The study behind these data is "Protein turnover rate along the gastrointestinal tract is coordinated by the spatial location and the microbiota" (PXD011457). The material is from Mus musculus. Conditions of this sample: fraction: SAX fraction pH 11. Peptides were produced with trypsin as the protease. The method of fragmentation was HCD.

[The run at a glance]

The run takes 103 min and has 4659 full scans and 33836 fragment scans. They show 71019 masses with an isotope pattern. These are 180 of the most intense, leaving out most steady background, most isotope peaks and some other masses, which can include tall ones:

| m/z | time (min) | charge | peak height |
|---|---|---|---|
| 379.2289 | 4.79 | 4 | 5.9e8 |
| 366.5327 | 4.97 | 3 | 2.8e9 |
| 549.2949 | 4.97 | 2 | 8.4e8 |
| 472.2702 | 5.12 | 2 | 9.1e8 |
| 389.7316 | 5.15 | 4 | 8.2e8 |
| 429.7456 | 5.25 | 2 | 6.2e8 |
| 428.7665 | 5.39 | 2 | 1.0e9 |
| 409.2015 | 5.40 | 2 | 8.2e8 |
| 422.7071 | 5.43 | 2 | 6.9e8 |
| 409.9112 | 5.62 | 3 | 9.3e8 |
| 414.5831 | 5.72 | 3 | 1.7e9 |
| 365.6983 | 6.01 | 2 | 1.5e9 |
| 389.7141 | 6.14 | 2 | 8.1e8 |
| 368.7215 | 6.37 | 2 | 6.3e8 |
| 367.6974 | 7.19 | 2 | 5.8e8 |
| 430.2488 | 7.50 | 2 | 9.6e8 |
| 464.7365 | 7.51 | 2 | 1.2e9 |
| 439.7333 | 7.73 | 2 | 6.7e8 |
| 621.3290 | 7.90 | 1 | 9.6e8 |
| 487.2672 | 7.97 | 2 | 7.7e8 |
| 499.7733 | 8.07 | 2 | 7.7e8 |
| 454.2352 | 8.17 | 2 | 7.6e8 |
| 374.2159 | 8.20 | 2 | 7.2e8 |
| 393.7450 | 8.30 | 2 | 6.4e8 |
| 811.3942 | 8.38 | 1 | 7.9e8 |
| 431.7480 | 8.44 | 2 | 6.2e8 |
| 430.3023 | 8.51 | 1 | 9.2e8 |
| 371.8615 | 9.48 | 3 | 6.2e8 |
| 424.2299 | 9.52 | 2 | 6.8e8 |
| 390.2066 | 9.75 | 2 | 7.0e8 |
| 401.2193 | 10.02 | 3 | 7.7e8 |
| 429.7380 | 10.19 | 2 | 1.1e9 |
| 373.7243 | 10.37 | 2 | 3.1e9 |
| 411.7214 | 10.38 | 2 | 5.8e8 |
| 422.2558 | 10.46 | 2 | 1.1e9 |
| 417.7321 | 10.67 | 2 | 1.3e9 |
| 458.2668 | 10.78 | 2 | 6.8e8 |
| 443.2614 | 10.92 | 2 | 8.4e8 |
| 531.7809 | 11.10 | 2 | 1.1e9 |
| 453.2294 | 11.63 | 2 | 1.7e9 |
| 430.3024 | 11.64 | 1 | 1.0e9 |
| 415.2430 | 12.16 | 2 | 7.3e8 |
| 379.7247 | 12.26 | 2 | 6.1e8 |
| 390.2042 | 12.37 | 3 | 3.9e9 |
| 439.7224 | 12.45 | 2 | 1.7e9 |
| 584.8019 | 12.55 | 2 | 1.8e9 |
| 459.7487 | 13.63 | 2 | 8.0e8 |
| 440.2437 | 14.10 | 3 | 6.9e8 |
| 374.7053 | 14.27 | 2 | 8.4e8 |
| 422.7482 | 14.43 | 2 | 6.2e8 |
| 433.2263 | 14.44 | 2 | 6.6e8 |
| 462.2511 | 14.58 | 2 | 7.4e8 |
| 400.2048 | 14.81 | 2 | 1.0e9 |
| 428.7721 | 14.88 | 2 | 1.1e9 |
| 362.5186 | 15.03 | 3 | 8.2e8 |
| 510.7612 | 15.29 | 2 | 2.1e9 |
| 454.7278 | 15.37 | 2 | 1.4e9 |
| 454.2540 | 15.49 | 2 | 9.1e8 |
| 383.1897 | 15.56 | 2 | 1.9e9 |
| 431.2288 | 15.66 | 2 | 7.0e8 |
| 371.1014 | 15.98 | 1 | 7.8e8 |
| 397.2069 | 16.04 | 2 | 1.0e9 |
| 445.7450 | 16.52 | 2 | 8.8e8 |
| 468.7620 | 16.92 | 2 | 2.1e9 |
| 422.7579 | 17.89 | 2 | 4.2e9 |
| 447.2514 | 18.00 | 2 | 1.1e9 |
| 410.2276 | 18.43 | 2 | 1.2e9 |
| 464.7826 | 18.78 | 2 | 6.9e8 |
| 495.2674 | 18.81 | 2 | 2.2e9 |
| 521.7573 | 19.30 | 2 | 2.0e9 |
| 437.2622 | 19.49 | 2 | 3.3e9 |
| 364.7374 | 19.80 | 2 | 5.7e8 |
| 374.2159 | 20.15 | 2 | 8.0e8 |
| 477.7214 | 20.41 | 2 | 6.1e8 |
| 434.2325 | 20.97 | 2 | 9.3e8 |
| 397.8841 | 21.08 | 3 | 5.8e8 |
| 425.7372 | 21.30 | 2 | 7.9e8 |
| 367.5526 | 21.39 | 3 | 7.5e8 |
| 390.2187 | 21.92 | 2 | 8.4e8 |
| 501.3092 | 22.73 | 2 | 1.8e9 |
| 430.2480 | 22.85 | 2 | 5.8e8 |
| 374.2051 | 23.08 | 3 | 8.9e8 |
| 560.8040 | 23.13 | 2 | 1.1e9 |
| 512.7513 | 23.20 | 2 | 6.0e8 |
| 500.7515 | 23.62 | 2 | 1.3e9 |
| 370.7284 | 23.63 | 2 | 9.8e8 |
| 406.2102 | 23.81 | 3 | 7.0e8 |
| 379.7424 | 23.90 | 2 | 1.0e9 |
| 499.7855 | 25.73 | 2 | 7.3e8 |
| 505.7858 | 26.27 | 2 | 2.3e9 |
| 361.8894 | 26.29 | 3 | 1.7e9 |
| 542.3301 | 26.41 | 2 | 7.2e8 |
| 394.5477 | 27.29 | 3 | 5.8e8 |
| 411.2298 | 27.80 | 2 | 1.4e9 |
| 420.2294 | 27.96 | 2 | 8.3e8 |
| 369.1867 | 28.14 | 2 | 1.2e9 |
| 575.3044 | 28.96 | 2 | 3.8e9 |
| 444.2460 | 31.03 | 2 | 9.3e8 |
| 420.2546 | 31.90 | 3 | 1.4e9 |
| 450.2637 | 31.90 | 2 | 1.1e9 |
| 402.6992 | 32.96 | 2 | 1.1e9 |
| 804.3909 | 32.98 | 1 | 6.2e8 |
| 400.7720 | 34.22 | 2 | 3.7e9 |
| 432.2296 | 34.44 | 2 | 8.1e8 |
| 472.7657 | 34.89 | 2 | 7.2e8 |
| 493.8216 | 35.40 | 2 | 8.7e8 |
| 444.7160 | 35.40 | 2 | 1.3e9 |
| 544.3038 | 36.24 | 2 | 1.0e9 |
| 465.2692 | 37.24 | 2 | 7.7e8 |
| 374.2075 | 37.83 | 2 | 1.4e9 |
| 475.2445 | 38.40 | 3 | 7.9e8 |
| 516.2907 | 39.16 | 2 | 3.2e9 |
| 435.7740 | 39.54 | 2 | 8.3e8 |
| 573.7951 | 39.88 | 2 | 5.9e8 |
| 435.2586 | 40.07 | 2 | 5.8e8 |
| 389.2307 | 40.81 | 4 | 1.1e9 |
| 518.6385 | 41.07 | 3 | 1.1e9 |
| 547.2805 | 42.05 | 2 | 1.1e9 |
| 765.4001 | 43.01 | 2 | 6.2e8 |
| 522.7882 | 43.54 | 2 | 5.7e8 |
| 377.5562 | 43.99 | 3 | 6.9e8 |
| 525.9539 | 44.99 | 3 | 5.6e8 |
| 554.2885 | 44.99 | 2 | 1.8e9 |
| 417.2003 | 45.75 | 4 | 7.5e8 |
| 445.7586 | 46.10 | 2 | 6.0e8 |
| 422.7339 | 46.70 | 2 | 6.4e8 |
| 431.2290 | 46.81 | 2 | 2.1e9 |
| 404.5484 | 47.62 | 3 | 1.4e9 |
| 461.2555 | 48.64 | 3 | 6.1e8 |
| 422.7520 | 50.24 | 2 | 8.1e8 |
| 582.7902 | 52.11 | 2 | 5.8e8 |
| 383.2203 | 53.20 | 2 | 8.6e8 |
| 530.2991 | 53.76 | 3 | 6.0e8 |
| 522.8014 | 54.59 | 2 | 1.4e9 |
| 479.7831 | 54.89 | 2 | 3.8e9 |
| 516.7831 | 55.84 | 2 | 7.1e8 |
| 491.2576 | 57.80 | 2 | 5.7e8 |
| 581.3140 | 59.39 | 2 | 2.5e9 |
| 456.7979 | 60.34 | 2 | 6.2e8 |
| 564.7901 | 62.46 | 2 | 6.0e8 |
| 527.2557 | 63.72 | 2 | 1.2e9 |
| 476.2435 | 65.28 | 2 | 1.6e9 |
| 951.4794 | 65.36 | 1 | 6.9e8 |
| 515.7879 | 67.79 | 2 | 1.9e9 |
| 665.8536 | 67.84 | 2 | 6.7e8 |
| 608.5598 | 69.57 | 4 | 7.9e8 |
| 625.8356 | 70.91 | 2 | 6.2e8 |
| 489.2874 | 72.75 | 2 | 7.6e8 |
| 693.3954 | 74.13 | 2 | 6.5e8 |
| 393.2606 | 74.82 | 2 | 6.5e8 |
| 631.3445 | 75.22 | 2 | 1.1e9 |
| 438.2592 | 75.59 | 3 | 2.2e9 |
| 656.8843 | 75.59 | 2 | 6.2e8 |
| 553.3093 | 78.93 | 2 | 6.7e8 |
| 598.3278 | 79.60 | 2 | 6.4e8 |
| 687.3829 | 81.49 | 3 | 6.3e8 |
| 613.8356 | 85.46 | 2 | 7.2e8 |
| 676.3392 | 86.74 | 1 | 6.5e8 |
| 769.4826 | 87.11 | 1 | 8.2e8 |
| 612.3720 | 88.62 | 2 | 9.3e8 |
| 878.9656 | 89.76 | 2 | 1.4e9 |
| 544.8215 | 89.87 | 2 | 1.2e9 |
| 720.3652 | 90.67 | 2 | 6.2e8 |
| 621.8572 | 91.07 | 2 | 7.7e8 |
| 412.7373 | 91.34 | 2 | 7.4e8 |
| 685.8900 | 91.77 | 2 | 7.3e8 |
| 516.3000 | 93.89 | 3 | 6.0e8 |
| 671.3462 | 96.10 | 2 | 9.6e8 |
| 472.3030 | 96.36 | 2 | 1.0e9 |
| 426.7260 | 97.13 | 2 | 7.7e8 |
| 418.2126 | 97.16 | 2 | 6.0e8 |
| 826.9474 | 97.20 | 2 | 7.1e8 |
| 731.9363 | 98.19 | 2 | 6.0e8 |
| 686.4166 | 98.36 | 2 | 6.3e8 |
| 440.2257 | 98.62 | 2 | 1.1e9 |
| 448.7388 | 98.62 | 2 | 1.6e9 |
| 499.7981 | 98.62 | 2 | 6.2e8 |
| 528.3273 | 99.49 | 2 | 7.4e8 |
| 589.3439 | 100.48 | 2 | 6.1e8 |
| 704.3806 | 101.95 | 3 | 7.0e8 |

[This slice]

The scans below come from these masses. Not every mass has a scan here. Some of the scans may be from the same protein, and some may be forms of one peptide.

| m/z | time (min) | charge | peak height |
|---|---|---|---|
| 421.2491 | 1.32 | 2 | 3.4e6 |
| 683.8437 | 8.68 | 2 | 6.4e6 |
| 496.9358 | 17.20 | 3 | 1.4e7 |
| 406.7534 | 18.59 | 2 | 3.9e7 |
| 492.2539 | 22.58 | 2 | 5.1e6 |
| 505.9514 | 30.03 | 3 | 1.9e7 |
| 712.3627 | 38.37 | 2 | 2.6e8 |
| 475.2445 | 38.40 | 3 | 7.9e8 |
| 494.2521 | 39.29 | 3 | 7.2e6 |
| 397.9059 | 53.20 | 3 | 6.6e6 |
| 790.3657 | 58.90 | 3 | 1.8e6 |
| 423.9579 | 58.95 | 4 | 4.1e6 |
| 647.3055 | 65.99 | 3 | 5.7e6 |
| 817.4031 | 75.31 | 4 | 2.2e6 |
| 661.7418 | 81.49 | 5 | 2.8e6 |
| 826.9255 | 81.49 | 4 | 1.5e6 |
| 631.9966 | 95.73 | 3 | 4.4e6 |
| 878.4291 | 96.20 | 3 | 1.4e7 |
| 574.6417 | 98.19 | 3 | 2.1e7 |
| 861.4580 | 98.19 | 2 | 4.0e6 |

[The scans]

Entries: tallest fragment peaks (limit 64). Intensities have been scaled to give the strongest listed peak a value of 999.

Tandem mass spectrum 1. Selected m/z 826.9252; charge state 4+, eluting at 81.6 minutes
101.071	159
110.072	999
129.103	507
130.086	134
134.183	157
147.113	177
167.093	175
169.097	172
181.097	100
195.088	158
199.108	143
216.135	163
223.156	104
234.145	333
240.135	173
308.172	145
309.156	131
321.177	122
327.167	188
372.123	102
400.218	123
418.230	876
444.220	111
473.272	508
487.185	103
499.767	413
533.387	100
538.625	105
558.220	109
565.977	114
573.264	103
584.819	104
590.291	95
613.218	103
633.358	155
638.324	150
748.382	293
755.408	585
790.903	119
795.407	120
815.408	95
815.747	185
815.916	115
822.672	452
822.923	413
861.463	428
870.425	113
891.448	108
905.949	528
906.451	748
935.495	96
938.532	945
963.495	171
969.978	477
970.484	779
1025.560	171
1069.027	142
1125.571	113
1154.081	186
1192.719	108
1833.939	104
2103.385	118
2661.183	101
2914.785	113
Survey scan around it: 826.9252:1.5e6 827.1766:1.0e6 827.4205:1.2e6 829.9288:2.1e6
Assignments:
147.113: y1 +K
234.145: y2 +S
321.177: y3 +S
418.230: y4 +P
633.358: y6 +SK
748.382: y7 +D
861.463: y8 +L
499.767: y9^2 +H
584.819: y11^2 +LG
444.220: b4
755.408: b7 +TPL
790.903: b14^2
905.949: b16^2 +TE
969.978: b17^2 +Q
1069.027: b19^2 +PT
1125.571: b20^2 +L
1154.081: b21^2 +G
815.408: b22^3 +H
891.448: b24^3 +LD
129.103: y1-H2O
130.086: y1-NH3
216.135: y2-H2O
400.218: y4-H2O
935.495: b9-H2O
822.672: precursor-NH3^4
167.093: int GH-CO
181.097: int TP-H2O
195.088: int GH
199.108: int TP
308.172: int LGH
309.156: int QPT-H2O
327.167: int QPT
101.071: Q immonium
110.072: H immonium
815.747: b22^3 isotope
822.923: precursor-NH3^4 isotope
906.451: b16^2 isotope
970.484: b17^2 isotope
Assignment: [Acetyl]-SSARTPLPTLNERDTEQPTLGHLDSKPSSK (99%)
Protein: Serine/threonine-protein kinase MARK2 (Mark2, Q05512)

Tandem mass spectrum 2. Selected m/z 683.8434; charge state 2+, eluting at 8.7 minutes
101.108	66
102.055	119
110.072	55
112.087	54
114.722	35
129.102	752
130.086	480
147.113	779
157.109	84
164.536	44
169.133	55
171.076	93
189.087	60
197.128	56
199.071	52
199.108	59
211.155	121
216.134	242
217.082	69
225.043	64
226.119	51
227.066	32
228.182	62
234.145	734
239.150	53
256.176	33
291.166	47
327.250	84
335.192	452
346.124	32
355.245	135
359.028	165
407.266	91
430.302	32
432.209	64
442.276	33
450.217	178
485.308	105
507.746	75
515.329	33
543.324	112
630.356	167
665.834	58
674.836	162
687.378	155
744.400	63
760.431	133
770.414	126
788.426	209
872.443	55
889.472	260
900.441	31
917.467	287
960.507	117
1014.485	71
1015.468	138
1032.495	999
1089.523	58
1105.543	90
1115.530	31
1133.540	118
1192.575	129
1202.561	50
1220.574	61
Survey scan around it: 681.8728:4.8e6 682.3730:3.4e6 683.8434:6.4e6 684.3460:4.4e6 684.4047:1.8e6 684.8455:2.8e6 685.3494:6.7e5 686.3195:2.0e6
Assignments:
147.113: y1 +K
234.145: y2 +S
335.192: y3 +T
450.217: y4 +D
256.176: b2 +RV
355.245: b3 +V
442.276: b4 +S
543.324: b5 +T
630.356: b6 +S
687.378: b7 +G
788.426: b8 +T
917.467: b9 +E
1032.495: b10 +D
1133.540: b11 +T
1220.574: b12 +S
129.102: y1-H2O
130.086: y1-NH3
216.134: y2-H2O
432.209: y4-H2O
1192.575: y12-H2O
239.150: b2-NH3
770.414: b8-H2O
900.441: b9-NH3
1014.485: b10-H2O
1015.468: b10-NH3
507.746: b10-H2O^2
1115.530: b11-H2O
1202.561: b12-H2O
228.182: a2
327.250: a3
515.329: a5
760.431: a8
889.472: a9
1105.543: a11
674.836: precursor-H2O^2
171.076: int ST-H2O
189.087: int ST
199.071: int DT-H2O
217.082: int DT
346.124: int TED
101.108: K immonium
102.055: E immonium
112.087: R-NH3 immonium
Assignment: RVVSTSGTEDTSK (99%)
Protein: Patatin-like phospholipase domain-containing protein 6 (Pnpla6, Q3TRM4)

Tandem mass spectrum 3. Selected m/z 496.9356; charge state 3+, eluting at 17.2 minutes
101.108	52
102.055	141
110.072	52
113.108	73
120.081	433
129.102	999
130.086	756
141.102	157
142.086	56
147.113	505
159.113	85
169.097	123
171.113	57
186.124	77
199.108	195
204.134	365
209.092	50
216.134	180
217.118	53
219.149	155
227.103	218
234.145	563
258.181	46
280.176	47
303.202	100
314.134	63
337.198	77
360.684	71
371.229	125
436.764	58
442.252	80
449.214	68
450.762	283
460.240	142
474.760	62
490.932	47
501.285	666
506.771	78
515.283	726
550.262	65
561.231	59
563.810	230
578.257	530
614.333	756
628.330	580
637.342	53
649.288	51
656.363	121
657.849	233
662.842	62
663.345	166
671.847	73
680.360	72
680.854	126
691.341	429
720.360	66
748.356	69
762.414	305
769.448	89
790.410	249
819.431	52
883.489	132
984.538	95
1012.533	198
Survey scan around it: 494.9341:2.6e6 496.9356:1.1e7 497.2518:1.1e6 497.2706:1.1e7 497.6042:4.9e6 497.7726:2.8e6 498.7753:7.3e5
Assignments:
147.113: y1 +K
234.145: y2 +S
460.240: y4 +PE
280.176: b4^2
337.198: b5^2 +N
450.762: b7^2 +LN
515.283: b8^2 +E
563.810: b9^2 +P
628.330: b10^2 +E
671.847: b11^2 +S
129.102: y1-H2O
130.086: y1-NH3
216.134: y2-H2O
217.118: y2-NH3
656.363: b5-NH3
769.448: b6-NH3
883.489: b7-NH3
442.252: b7-NH3^2
1012.533: b8-NH3
506.771: b8-NH3^2
662.842: b11-H2O^2
219.149: a2
490.932: precursor-H2O^3
199.108: int EP-CO
209.092: int EP-H2O
227.103: int EP
314.134: int PES
101.108: K immonium
102.055: E immonium
120.081: F immonium
Assignment: FVRRNLNEPESK (99%)
Protein: Serine/threonine-protein kinase MARK2 (Mark2, Q05512)

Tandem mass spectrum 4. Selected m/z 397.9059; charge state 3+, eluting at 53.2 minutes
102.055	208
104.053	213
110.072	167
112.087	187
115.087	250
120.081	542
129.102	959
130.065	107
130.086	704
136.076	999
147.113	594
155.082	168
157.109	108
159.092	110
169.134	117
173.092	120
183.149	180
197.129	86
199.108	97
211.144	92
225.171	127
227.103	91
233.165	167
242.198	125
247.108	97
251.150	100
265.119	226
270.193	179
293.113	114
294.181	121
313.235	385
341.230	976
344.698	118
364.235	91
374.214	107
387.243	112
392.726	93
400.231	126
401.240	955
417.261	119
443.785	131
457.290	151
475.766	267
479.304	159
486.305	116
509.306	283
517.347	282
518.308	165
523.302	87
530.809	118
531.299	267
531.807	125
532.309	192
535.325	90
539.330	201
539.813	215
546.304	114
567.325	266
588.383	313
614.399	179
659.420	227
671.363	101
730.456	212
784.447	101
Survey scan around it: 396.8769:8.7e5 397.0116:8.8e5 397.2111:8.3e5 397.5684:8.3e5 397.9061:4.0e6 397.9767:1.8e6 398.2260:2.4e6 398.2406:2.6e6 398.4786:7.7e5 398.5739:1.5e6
Assignments:
147.113: y1 +K
539.813: y8^2
417.261: b3 +LFR
546.304: b4 +E
401.240: b6^2 +VR
523.302: b8^2 +IM
129.102: y1-H2O
130.086: y1-NH3
374.214: y3-NH3
530.809: y8-H2O^2
531.299: y8-NH3^2
400.231: b3-NH3
784.447: b6-NH3
392.726: b6-NH3^2
233.165: a2
518.308: a4
102.055: E immonium
104.053: M immonium
112.087: R-NH3 immonium
120.081: F immonium
Assignment: LFREVRIMK (99%)
Protein: Serine/threonine-protein kinase MARK2 (Mark2, Q05512) (or a close relative)
Another precursor seems to contribute: RLAPEYEAAATRLK (4+), giving b2 270.193, b3 341.230, y4 517.347, b5 567.325, y5 588.383, y6 659.420, y7 730.456

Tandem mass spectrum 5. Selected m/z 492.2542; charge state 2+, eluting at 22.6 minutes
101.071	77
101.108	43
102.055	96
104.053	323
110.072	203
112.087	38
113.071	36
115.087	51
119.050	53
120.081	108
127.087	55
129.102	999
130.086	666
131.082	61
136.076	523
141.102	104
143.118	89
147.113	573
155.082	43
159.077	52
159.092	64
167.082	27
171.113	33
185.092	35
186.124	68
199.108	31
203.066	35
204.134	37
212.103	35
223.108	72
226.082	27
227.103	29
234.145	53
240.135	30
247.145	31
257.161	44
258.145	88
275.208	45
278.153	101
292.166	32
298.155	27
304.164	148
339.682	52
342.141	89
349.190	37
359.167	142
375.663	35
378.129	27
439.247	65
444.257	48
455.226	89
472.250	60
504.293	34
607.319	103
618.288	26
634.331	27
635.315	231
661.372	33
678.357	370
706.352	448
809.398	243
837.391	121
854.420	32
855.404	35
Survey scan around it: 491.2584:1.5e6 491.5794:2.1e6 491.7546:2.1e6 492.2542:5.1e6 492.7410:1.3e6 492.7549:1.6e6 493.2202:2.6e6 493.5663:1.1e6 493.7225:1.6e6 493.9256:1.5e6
Assignments:
147.113: y1 +K
278.153: y2 +M
349.190: y3 +A
203.066: b2 +SD
359.167: b3 +R
472.250: b4 +L
635.315: b5 +Y
706.352: b6 +A
837.391: b7 +M
129.102: y1-H2O
130.086: y1-NH3
342.141: b3-NH3
455.226: b4-NH3
618.288: b5-NH3
444.257: a4
607.319: a5
678.357: a6
809.398: a7
504.293: int RLYA
101.108: K immonium
104.053: M immonium
112.087: R-NH3 immonium
136.076: Y immonium
Assignment: SDRLYAMK (99%)
Protein: Actin-histidine N-methyltransferase (Setd3, Q91WC0)

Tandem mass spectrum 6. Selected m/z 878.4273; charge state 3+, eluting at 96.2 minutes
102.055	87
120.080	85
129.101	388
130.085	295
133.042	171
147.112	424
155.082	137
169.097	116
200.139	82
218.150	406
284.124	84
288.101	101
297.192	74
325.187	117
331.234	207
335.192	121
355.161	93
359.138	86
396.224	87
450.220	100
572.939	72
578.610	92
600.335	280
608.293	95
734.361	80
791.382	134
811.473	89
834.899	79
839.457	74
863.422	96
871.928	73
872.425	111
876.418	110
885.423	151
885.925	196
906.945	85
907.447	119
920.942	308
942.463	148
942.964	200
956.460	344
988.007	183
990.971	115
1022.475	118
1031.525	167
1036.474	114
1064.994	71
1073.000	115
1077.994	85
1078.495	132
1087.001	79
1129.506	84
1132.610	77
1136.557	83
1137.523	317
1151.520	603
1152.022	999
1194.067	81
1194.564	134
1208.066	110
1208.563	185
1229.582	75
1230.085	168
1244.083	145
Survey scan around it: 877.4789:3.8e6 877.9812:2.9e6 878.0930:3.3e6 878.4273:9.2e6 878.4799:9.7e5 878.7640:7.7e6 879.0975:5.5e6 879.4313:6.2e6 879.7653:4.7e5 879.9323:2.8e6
Assignments:
147.112: y1 +K
218.150: y2 +A
331.234: y3 +L
863.422: y8
1230.085: y23^2
885.925: b16^2
1152.022: b21^2
1208.563: b22^2 +L
1244.083: b23^2 +A
129.101: y1-H2O
130.085: y1-NH3
200.139: y2-H2O
1078.495: b20-H2O^2
872.425: precursor-H2O^3
102.055: E immonium
120.080: F immonium
133.042: C(cam) immonium
Assignment: [Carbamyl]-MNAARTGYRVFSANSTAAC[Carbamidomethyl]TELAK (25%) or C[Carbamidomethyl]SGPGLSPGMVRANLPQSFQVDTSK (10%) or something else (65%)
Protein: Phosphoribosyl pyrophosphate synthase-associated protein 1 (Prpsap1, Q9D0M1), if the peptide is right

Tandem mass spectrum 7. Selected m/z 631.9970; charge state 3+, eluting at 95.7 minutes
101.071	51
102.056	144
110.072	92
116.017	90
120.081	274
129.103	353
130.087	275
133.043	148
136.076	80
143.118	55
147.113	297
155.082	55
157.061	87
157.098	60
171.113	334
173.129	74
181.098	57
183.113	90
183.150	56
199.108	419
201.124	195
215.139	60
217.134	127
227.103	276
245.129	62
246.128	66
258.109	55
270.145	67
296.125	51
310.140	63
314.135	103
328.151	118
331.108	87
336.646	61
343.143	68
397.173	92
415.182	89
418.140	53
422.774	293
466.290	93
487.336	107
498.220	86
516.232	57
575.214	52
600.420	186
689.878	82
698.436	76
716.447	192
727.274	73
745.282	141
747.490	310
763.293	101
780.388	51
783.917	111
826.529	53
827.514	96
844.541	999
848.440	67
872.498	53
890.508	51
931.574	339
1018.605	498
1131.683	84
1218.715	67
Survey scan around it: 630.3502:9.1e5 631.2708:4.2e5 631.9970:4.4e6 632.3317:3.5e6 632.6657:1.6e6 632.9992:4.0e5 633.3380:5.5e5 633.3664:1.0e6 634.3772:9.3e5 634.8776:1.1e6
Assignments:
147.113: y1 +K
487.336: y4 +RAL
600.420: y5 +L
747.490: y6 +F
844.541: y7 +P
422.774: y7^2
931.574: y8 +S
466.290: y8^2
1018.605: y9 +S
1131.683: y10 +L
1218.715: y11 +S
689.878: y12^2 +C[Carbamidomethyl]
783.917: y14^2 +ST
848.440: y15^2 +E
199.108: b2 +TP
328.151: b3 +E
415.182: b4 +S
516.232: b5 +T
763.293: b7 +C[Carbamidomethyl]S
129.103: y1-H2O
130.087: y1-NH3
827.514: y7-NH3
181.098: b2-H2O
310.140: b3-H2O
397.173: b4-H2O
498.220: b5-H2O
745.282: b7-H2O
171.113: a2
173.129: int SL-CO
183.113: int SL-H2O
201.124: int SL
217.134: int PF-CO
227.103: int PE
245.129: int PF
296.125: int PES-H2O
314.135: int PES
575.214: int PESTC[Carbamidomethyl]
698.436: int PFLRAL
102.056: E immonium
120.081: F immonium
133.043: C(cam) immonium
Assignment: TPESTC[Carbamidomethyl]SLSSPFLRALK (98%)
Protein: Proteasome assembly chaperone 1 (Psmg1, Q9JK23)

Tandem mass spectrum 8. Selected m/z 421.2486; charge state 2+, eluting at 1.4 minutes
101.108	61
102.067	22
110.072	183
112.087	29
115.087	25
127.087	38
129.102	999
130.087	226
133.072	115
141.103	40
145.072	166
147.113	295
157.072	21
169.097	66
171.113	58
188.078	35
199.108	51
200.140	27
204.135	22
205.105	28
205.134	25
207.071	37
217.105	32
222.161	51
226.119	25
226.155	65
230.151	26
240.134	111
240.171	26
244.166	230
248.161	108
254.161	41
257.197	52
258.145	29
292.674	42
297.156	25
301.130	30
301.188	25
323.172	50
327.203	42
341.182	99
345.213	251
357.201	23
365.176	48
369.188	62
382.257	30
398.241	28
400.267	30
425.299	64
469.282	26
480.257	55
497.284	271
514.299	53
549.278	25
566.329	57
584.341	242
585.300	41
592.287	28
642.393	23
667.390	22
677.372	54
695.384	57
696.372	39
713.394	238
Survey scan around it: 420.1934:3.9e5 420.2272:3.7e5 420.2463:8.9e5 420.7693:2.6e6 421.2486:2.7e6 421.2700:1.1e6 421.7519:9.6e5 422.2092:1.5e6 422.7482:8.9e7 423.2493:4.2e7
Assignments:
147.113: y1 +K
248.161: y2 +T
345.213: y3 +P
713.394: y6 +PRD
357.201: y6^2
226.155: b2 +KP
382.257: b3 +R
497.284: b4 +D
695.384: b6 +PT
129.102: y1-H2O
130.087: y1-NH3
230.151: y2-H2O
327.203: y3-H2O
696.372: y6-NH3
480.257: b4-NH3
677.372: b6-H2O
101.108: a1
667.390: a6
369.188: int PRD
112.087: R-NH3 immonium
Assignment: KPRDPTK (99%)
Protein: Fermitin family homolog 2 (Fermt2, Q8CIB5)

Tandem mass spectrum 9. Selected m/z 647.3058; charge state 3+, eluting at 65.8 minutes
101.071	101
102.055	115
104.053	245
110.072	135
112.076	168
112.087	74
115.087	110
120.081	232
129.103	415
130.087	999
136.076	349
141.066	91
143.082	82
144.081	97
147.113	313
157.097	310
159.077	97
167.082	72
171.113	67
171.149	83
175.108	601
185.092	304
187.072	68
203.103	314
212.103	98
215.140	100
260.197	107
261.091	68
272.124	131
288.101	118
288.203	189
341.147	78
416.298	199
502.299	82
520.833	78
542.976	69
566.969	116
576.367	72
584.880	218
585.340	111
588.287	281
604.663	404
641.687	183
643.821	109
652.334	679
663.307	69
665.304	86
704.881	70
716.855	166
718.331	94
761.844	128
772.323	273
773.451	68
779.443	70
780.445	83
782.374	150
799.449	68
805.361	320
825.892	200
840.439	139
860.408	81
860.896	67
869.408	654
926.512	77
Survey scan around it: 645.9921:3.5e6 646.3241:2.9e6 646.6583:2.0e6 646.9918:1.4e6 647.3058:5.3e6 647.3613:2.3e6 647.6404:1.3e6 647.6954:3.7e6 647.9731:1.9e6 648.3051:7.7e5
Assignments:
147.113: y1 +K
416.298: y3 +IR
652.334: y10^2
716.855: y11^2 +E
782.374: y12^2 +M
825.892: y13^2 +S
869.408: y14^2 +S
203.103: b2 +TT
129.103: y1-H2O
130.087: y1-NH3
643.821: y10-NH3^2
860.408: y14-H2O^2
860.896: y14-NH3^2
185.092: b2-H2O
272.124: b3-H2O
175.108: a2
212.103: int PN
261.091: int ME
341.147: int EPN
102.055: E immonium
104.053: M immonium
112.087: R-NH3 immonium
Assignment: TTSSMEPNEMMREIRK (90%)
Protein: Serine/threonine-protein kinase MARK2 (Mark2, Q05512)

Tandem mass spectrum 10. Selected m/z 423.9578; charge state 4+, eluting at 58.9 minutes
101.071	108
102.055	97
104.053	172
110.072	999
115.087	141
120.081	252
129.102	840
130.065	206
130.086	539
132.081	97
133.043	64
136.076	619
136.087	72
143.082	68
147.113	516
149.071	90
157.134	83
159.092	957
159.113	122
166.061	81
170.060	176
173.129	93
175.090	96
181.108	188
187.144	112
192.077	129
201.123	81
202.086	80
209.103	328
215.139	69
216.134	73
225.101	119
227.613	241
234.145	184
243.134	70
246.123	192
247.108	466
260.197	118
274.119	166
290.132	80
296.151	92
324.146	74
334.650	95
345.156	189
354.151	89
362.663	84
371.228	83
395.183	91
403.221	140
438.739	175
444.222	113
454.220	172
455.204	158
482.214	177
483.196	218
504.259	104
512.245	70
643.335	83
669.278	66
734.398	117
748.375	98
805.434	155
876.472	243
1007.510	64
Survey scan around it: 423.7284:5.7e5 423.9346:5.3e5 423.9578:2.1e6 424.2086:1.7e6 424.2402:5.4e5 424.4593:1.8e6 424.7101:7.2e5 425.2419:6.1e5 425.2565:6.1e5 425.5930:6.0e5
Assignments:
147.113: y1 +K
234.145: y2 +S
734.398: y6
805.434: y7 +A
403.221: y7^2
876.472: y8 +A
438.739: y8^2
1007.510: y9 +M
504.259: y9^2
444.222: y11^3 +HW
129.102: y1-H2O
130.086: y1-NH3
216.134: y2-H2O
201.123: y4-NH3^2
274.119: b2-H2O
345.156: b3-H2O
482.214: b4-H2O
483.196: b4-NH3
669.278: b5-NH3
334.650: b5-H2O^2
101.071: a1
115.087: int AA-CO
143.082: int AA
181.108: int AH-CO
209.103: int AH
296.151: int HW-CO
324.146: int HW
395.183: int AHW
104.053: M immonium
110.072: H immonium
133.043: C(cam) immonium
136.076: Y immonium
159.092: W immonium
Assignment: QYAHWMAAC[Carbamidomethyl]RLASK (99%)
Protein: Fermitin family homolog 2 (Fermt2, Q8CIB5)

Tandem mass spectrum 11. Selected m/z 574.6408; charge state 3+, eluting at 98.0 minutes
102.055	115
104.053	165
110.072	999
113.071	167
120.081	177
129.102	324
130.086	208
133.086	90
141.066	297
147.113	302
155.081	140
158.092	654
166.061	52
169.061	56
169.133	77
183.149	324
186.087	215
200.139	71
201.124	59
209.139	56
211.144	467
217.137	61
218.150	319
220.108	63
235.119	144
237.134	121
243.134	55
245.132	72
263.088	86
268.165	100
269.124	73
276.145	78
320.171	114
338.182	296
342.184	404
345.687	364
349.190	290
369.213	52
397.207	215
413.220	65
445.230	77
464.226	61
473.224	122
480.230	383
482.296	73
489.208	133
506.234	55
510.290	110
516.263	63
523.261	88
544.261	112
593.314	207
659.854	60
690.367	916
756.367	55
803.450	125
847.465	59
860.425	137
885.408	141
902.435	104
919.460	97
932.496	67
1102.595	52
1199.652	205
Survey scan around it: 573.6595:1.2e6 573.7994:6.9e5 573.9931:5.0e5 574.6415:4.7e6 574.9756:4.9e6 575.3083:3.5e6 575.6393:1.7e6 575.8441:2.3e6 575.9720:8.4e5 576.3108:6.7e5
Assignments:
147.113: y1 +K
218.150: y2 +A
349.190: y3 +M
480.230: y4 +M
593.314: y5 +L
690.367: y6 +P
345.687: y6^2
803.450: y7 +L
932.496: y8 +E
1102.595: y10 +GL
1199.652: y11 +P
186.087: b2 +NA
523.261: b5 +TVH
919.460: b9
129.102: y1-H2O
130.086: y1-NH3
200.139: y2-H2O
201.124: y2-NH3
659.854: y12-H2O^2
169.061: b2-NH3
269.124: b3-H2O
506.234: b5-NH3
902.435: b9-NH3
158.092: a2
155.081: int PG
183.149: int LP-CO
209.139: int VH-CO
211.144: int LP
217.137: int LM-CO
235.119: int HP
237.134: int VH
243.134: int LE
245.132: int LM
263.088: int MM
268.165: int PGL
320.171: int TVH-H2O
338.182: int TVH
342.184: int PLM
397.207: int PGLE
473.224: int PLMM
510.290: int PGLEL
544.261: int PLMMA
102.055: E immonium
104.053: M immonium
110.072: H immonium
Assignment: NATVHPGLELPLMMAK (99%)
Protein: Phosphoribosyl pyrophosphate synthase-associated protein 1 (Prpsap1, Q9D0M1)

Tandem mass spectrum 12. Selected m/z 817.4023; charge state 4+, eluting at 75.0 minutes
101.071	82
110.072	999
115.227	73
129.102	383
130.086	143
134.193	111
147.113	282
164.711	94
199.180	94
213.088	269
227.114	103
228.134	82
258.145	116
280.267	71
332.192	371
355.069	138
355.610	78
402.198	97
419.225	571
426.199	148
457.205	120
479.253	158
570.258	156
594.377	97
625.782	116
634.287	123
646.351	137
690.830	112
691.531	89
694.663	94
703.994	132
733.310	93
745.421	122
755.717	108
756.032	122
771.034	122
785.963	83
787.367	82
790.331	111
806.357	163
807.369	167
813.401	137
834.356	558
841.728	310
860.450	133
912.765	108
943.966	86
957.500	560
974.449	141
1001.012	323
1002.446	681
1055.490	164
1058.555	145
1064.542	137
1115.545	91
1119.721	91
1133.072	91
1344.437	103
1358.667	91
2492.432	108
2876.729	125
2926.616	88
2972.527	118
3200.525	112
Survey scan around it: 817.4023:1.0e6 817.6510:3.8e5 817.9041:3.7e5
Assignments:
147.113: y1 +K
332.192: y3 +GQ
419.225: y4 +S
646.351: y6 +NI
745.421: y7 +V
860.450: y8 +D
957.500: y9 +P
479.253: y9^2
1058.555: y10 +T
943.966: y17^2
1064.542: y19^2 +QL
1133.072: y20^2 +H
755.717: y20^3
733.310: b7
834.356: b8 +T
1002.446: b10 +PA
570.258: b11^2 +H
634.287: b12^2 +Q
690.830: b13^2 +L
1055.490: b19^2
703.994: b19^3
129.102: y1-H2O
130.086: y1-NH3
258.145: y2-NH3
402.198: y4-NH3
227.114: b2-NH3
457.205: b9-H2O^2
974.449: a10
213.088: int PD
228.134: int LN
426.199: int PDVN
101.071: Q immonium
110.072: H immonium
Assignment: SREESSGTPAHQLNLRGC[Carbamidomethyl]EVTPDVNISGQK (99%)
Protein: Fermitin family homolog 2 (Fermt2, Q8CIB5)

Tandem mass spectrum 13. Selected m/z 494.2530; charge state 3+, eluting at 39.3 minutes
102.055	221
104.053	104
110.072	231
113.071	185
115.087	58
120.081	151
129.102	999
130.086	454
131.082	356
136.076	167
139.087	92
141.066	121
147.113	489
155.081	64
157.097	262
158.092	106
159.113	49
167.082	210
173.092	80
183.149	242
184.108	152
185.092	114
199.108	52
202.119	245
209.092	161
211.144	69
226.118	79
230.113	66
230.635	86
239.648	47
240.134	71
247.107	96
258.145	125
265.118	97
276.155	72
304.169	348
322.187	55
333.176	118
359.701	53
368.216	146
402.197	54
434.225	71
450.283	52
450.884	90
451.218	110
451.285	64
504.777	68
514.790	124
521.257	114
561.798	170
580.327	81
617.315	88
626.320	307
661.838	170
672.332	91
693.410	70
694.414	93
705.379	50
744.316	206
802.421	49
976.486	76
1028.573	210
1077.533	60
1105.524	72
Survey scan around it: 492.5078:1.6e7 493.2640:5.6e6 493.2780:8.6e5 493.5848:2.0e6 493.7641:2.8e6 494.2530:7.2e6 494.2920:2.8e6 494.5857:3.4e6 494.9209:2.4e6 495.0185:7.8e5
Assignments:
147.113: y1 +K
276.155: y2 +E
333.176: y3 +G
434.225: y4 +T
521.257: y5 +S
705.379: y7 +AL
504.777: y9^2 +FR
561.798: y10^2 +N
626.320: y11^2 +E
661.838: y12^2 +A
230.113: b2 +[Carbamidomethyl]-TA
129.102: y1-H2O
130.086: y1-NH3
258.145: y2-H2O
617.315: y6-NH3
131.082: a1
202.119: a2
102.055: E immonium
120.081: F immonium
Assignment: [Carbamidomethyl]-TAENFRALSTGEK (90%)
Protein: Peptidyl-prolyl cis-trans isomerase A (Ppia, P17742)

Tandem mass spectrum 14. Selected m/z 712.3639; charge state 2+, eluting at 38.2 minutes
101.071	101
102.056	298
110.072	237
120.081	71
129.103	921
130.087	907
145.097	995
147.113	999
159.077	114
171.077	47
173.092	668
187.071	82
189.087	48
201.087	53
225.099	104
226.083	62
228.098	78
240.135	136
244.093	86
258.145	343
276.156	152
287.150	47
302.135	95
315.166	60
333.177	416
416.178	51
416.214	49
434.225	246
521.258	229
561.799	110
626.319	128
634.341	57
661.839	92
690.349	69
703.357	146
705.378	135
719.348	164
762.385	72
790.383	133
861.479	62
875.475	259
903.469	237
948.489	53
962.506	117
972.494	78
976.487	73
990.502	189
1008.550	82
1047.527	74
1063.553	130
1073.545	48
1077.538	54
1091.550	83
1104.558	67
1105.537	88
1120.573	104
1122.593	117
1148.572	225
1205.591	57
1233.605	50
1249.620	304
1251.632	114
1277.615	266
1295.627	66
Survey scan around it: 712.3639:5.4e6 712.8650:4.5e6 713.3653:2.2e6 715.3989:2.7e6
Against scan 13, this peptide measures about 57.02 Da lighter. Shared peaks include scan 13's y2, y3, y4, y5, y7, y10^2, y11^2 and y12^2. Moved by the same mass: scan 13's b2 to 173.092.
Assignments:
147.113: y1 +K
276.156: y2 +E
333.177: y3 +G
434.225: y4 +T
521.258: y5 +S
634.341: y6 +L
705.378: y7 +A
861.479: y8 +R
1008.550: y9 +F
1122.593: y10 +N
561.799: y10^2
1251.632: y11 +E
626.319: y11^2
661.839: y12^2 +A
173.092: b2 +TA
302.135: b3 +E
416.178: b4 +N
719.348: b6 +FR
790.383: b7 +A
903.469: b8 +L
990.502: b9 +S
1091.550: b10 +T
1148.572: b11 +G
1277.615: b12 +E
129.103: y1-H2O
130.087: y1-NH3
258.145: y2-H2O
315.166: y3-H2O
416.214: y4-H2O
972.494: b9-H2O
1073.545: b10-H2O
145.097: a2
762.385: a7
875.475: a8
962.506: a9
1063.553: a10
1120.573: a11
1249.620: a12
703.357: precursor-H2O^2
159.077: int TG
171.077: int ST-H2O
187.071: int GE
189.087: int ST
201.087: int AE
226.083: int EN-H2O
244.093: int EN
102.056: E immonium
120.081: F immonium
Assignment: TAENFRALSTGEK (99%)
Protein: Peptidyl-prolyl cis-trans isomerase A (Ppia, P17742)

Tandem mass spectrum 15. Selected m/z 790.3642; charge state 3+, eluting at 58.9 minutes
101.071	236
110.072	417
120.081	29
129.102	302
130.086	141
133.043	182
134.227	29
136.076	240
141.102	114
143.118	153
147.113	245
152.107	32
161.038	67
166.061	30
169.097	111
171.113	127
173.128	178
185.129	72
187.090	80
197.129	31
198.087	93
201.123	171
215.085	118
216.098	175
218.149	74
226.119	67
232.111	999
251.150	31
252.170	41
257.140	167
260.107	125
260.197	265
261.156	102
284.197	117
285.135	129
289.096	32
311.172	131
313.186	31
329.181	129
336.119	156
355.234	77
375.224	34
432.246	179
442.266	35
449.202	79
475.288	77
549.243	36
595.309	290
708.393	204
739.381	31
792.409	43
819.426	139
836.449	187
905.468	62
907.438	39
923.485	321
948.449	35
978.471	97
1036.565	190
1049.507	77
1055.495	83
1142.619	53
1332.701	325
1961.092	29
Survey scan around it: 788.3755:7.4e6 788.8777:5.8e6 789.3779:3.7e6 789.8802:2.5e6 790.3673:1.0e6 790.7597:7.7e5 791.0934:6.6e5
Assignments:
147.113: y1 +K
261.156: y2 +N
549.243: y4 +C[Carbamidomethyl]Q
1142.619: y9
739.381: y12^2 +AYT
1055.495: y19^2
260.107: b2 +C[Carbamidomethyl]V
129.102: y1-H2O
130.086: y1-NH3
133.043: a1
232.111: a2
198.087: int GGT-H2O
216.098: int GGT
289.096: int AGC[Carbamidomethyl]
101.071: Q immonium
136.076: Y immonium
Assignment: C[Carbamidomethyl]VGGTAGC[Carbamidomethyl]EAYTPRVIQC[Carbamidomethyl]QNK (90%)
Protein: Store-operated calcium entry-associated regulatory factor (Saraf, Q8R3Q0)

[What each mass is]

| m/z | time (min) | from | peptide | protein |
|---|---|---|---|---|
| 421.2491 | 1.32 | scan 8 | KPRDPTK | Fermt2 |
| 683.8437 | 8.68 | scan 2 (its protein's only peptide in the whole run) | RVVSTSGTEDTSK | Pnpla6 (rests on one peptide) |
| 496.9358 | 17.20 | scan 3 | FVRRNLNEPESK | Mark2 |
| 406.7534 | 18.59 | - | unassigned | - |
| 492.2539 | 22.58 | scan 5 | SDRLYAMK | Setd3 |
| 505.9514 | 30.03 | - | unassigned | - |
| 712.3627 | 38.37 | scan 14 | TAENFRALSTGEK | Ppia |
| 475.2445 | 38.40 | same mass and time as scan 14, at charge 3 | TAENFRALSTGEK | Ppia |
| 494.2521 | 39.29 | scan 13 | [Carbamidomethyl]-TAENFRALSTGEK | Ppia |
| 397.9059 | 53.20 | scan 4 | LFREVRIMK | Mark2 (or a close relative) |
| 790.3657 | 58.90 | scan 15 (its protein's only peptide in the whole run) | C[Carbamidomethyl]VGGTAGC[Carbamidomethyl]EAYTPRVIQC[Carbamidomethyl]QNK | Saraf (rests on one peptide) |
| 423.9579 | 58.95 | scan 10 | QYAHWMAAC[Carbamidomethyl]RLASK | Fermt2 |
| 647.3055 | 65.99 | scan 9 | TTSSMEPNEMMREIRK | Mark2 |
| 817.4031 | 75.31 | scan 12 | SREESSGTPAHQLNLRGC[Carbamidomethyl]EVTPDVNISGQK | Fermt2 |
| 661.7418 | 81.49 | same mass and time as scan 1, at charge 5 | [Acetyl]-SSARTPLPTLNERDTEQPTLGHLDSKPSSK | Mark2 |
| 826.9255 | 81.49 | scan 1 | [Acetyl]-SSARTPLPTLNERDTEQPTLGHLDSKPSSK | Mark2 |
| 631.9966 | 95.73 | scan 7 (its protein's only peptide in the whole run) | TPESTC[Carbamidomethyl]SLSSPFLRALK | Psmg1 (rests on one peptide) |
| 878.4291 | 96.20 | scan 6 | [Carbamyl]-MNAARTGYRVFSANSTAAC[Carbamidomethyl]TELAK (only a guess) | Prpsap1, if the peptide is right |
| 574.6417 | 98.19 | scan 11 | NATVHPGLELPLMMAK | Prpsap1 |
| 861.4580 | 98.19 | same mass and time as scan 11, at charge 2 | NATVHPGLELPLMMAK | Prpsap1 |

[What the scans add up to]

- Scans 1, 3, 4 and 9: 4 peptides of Serine/threonine-protein kinase MARK2 (Mark2, Q05512). These scans cover residues 2-31, 97-105, 639-650 and 689-704 of its 776 residues. 1 of the peptides could also come from a close relative.
- Scans 8, 10 and 12: 3 peptides of Fermitin family homolog 2 (Fermt2, Q8CIB5). These scans cover residues 143-149, 409-438 and 463-476 of its 680 residues.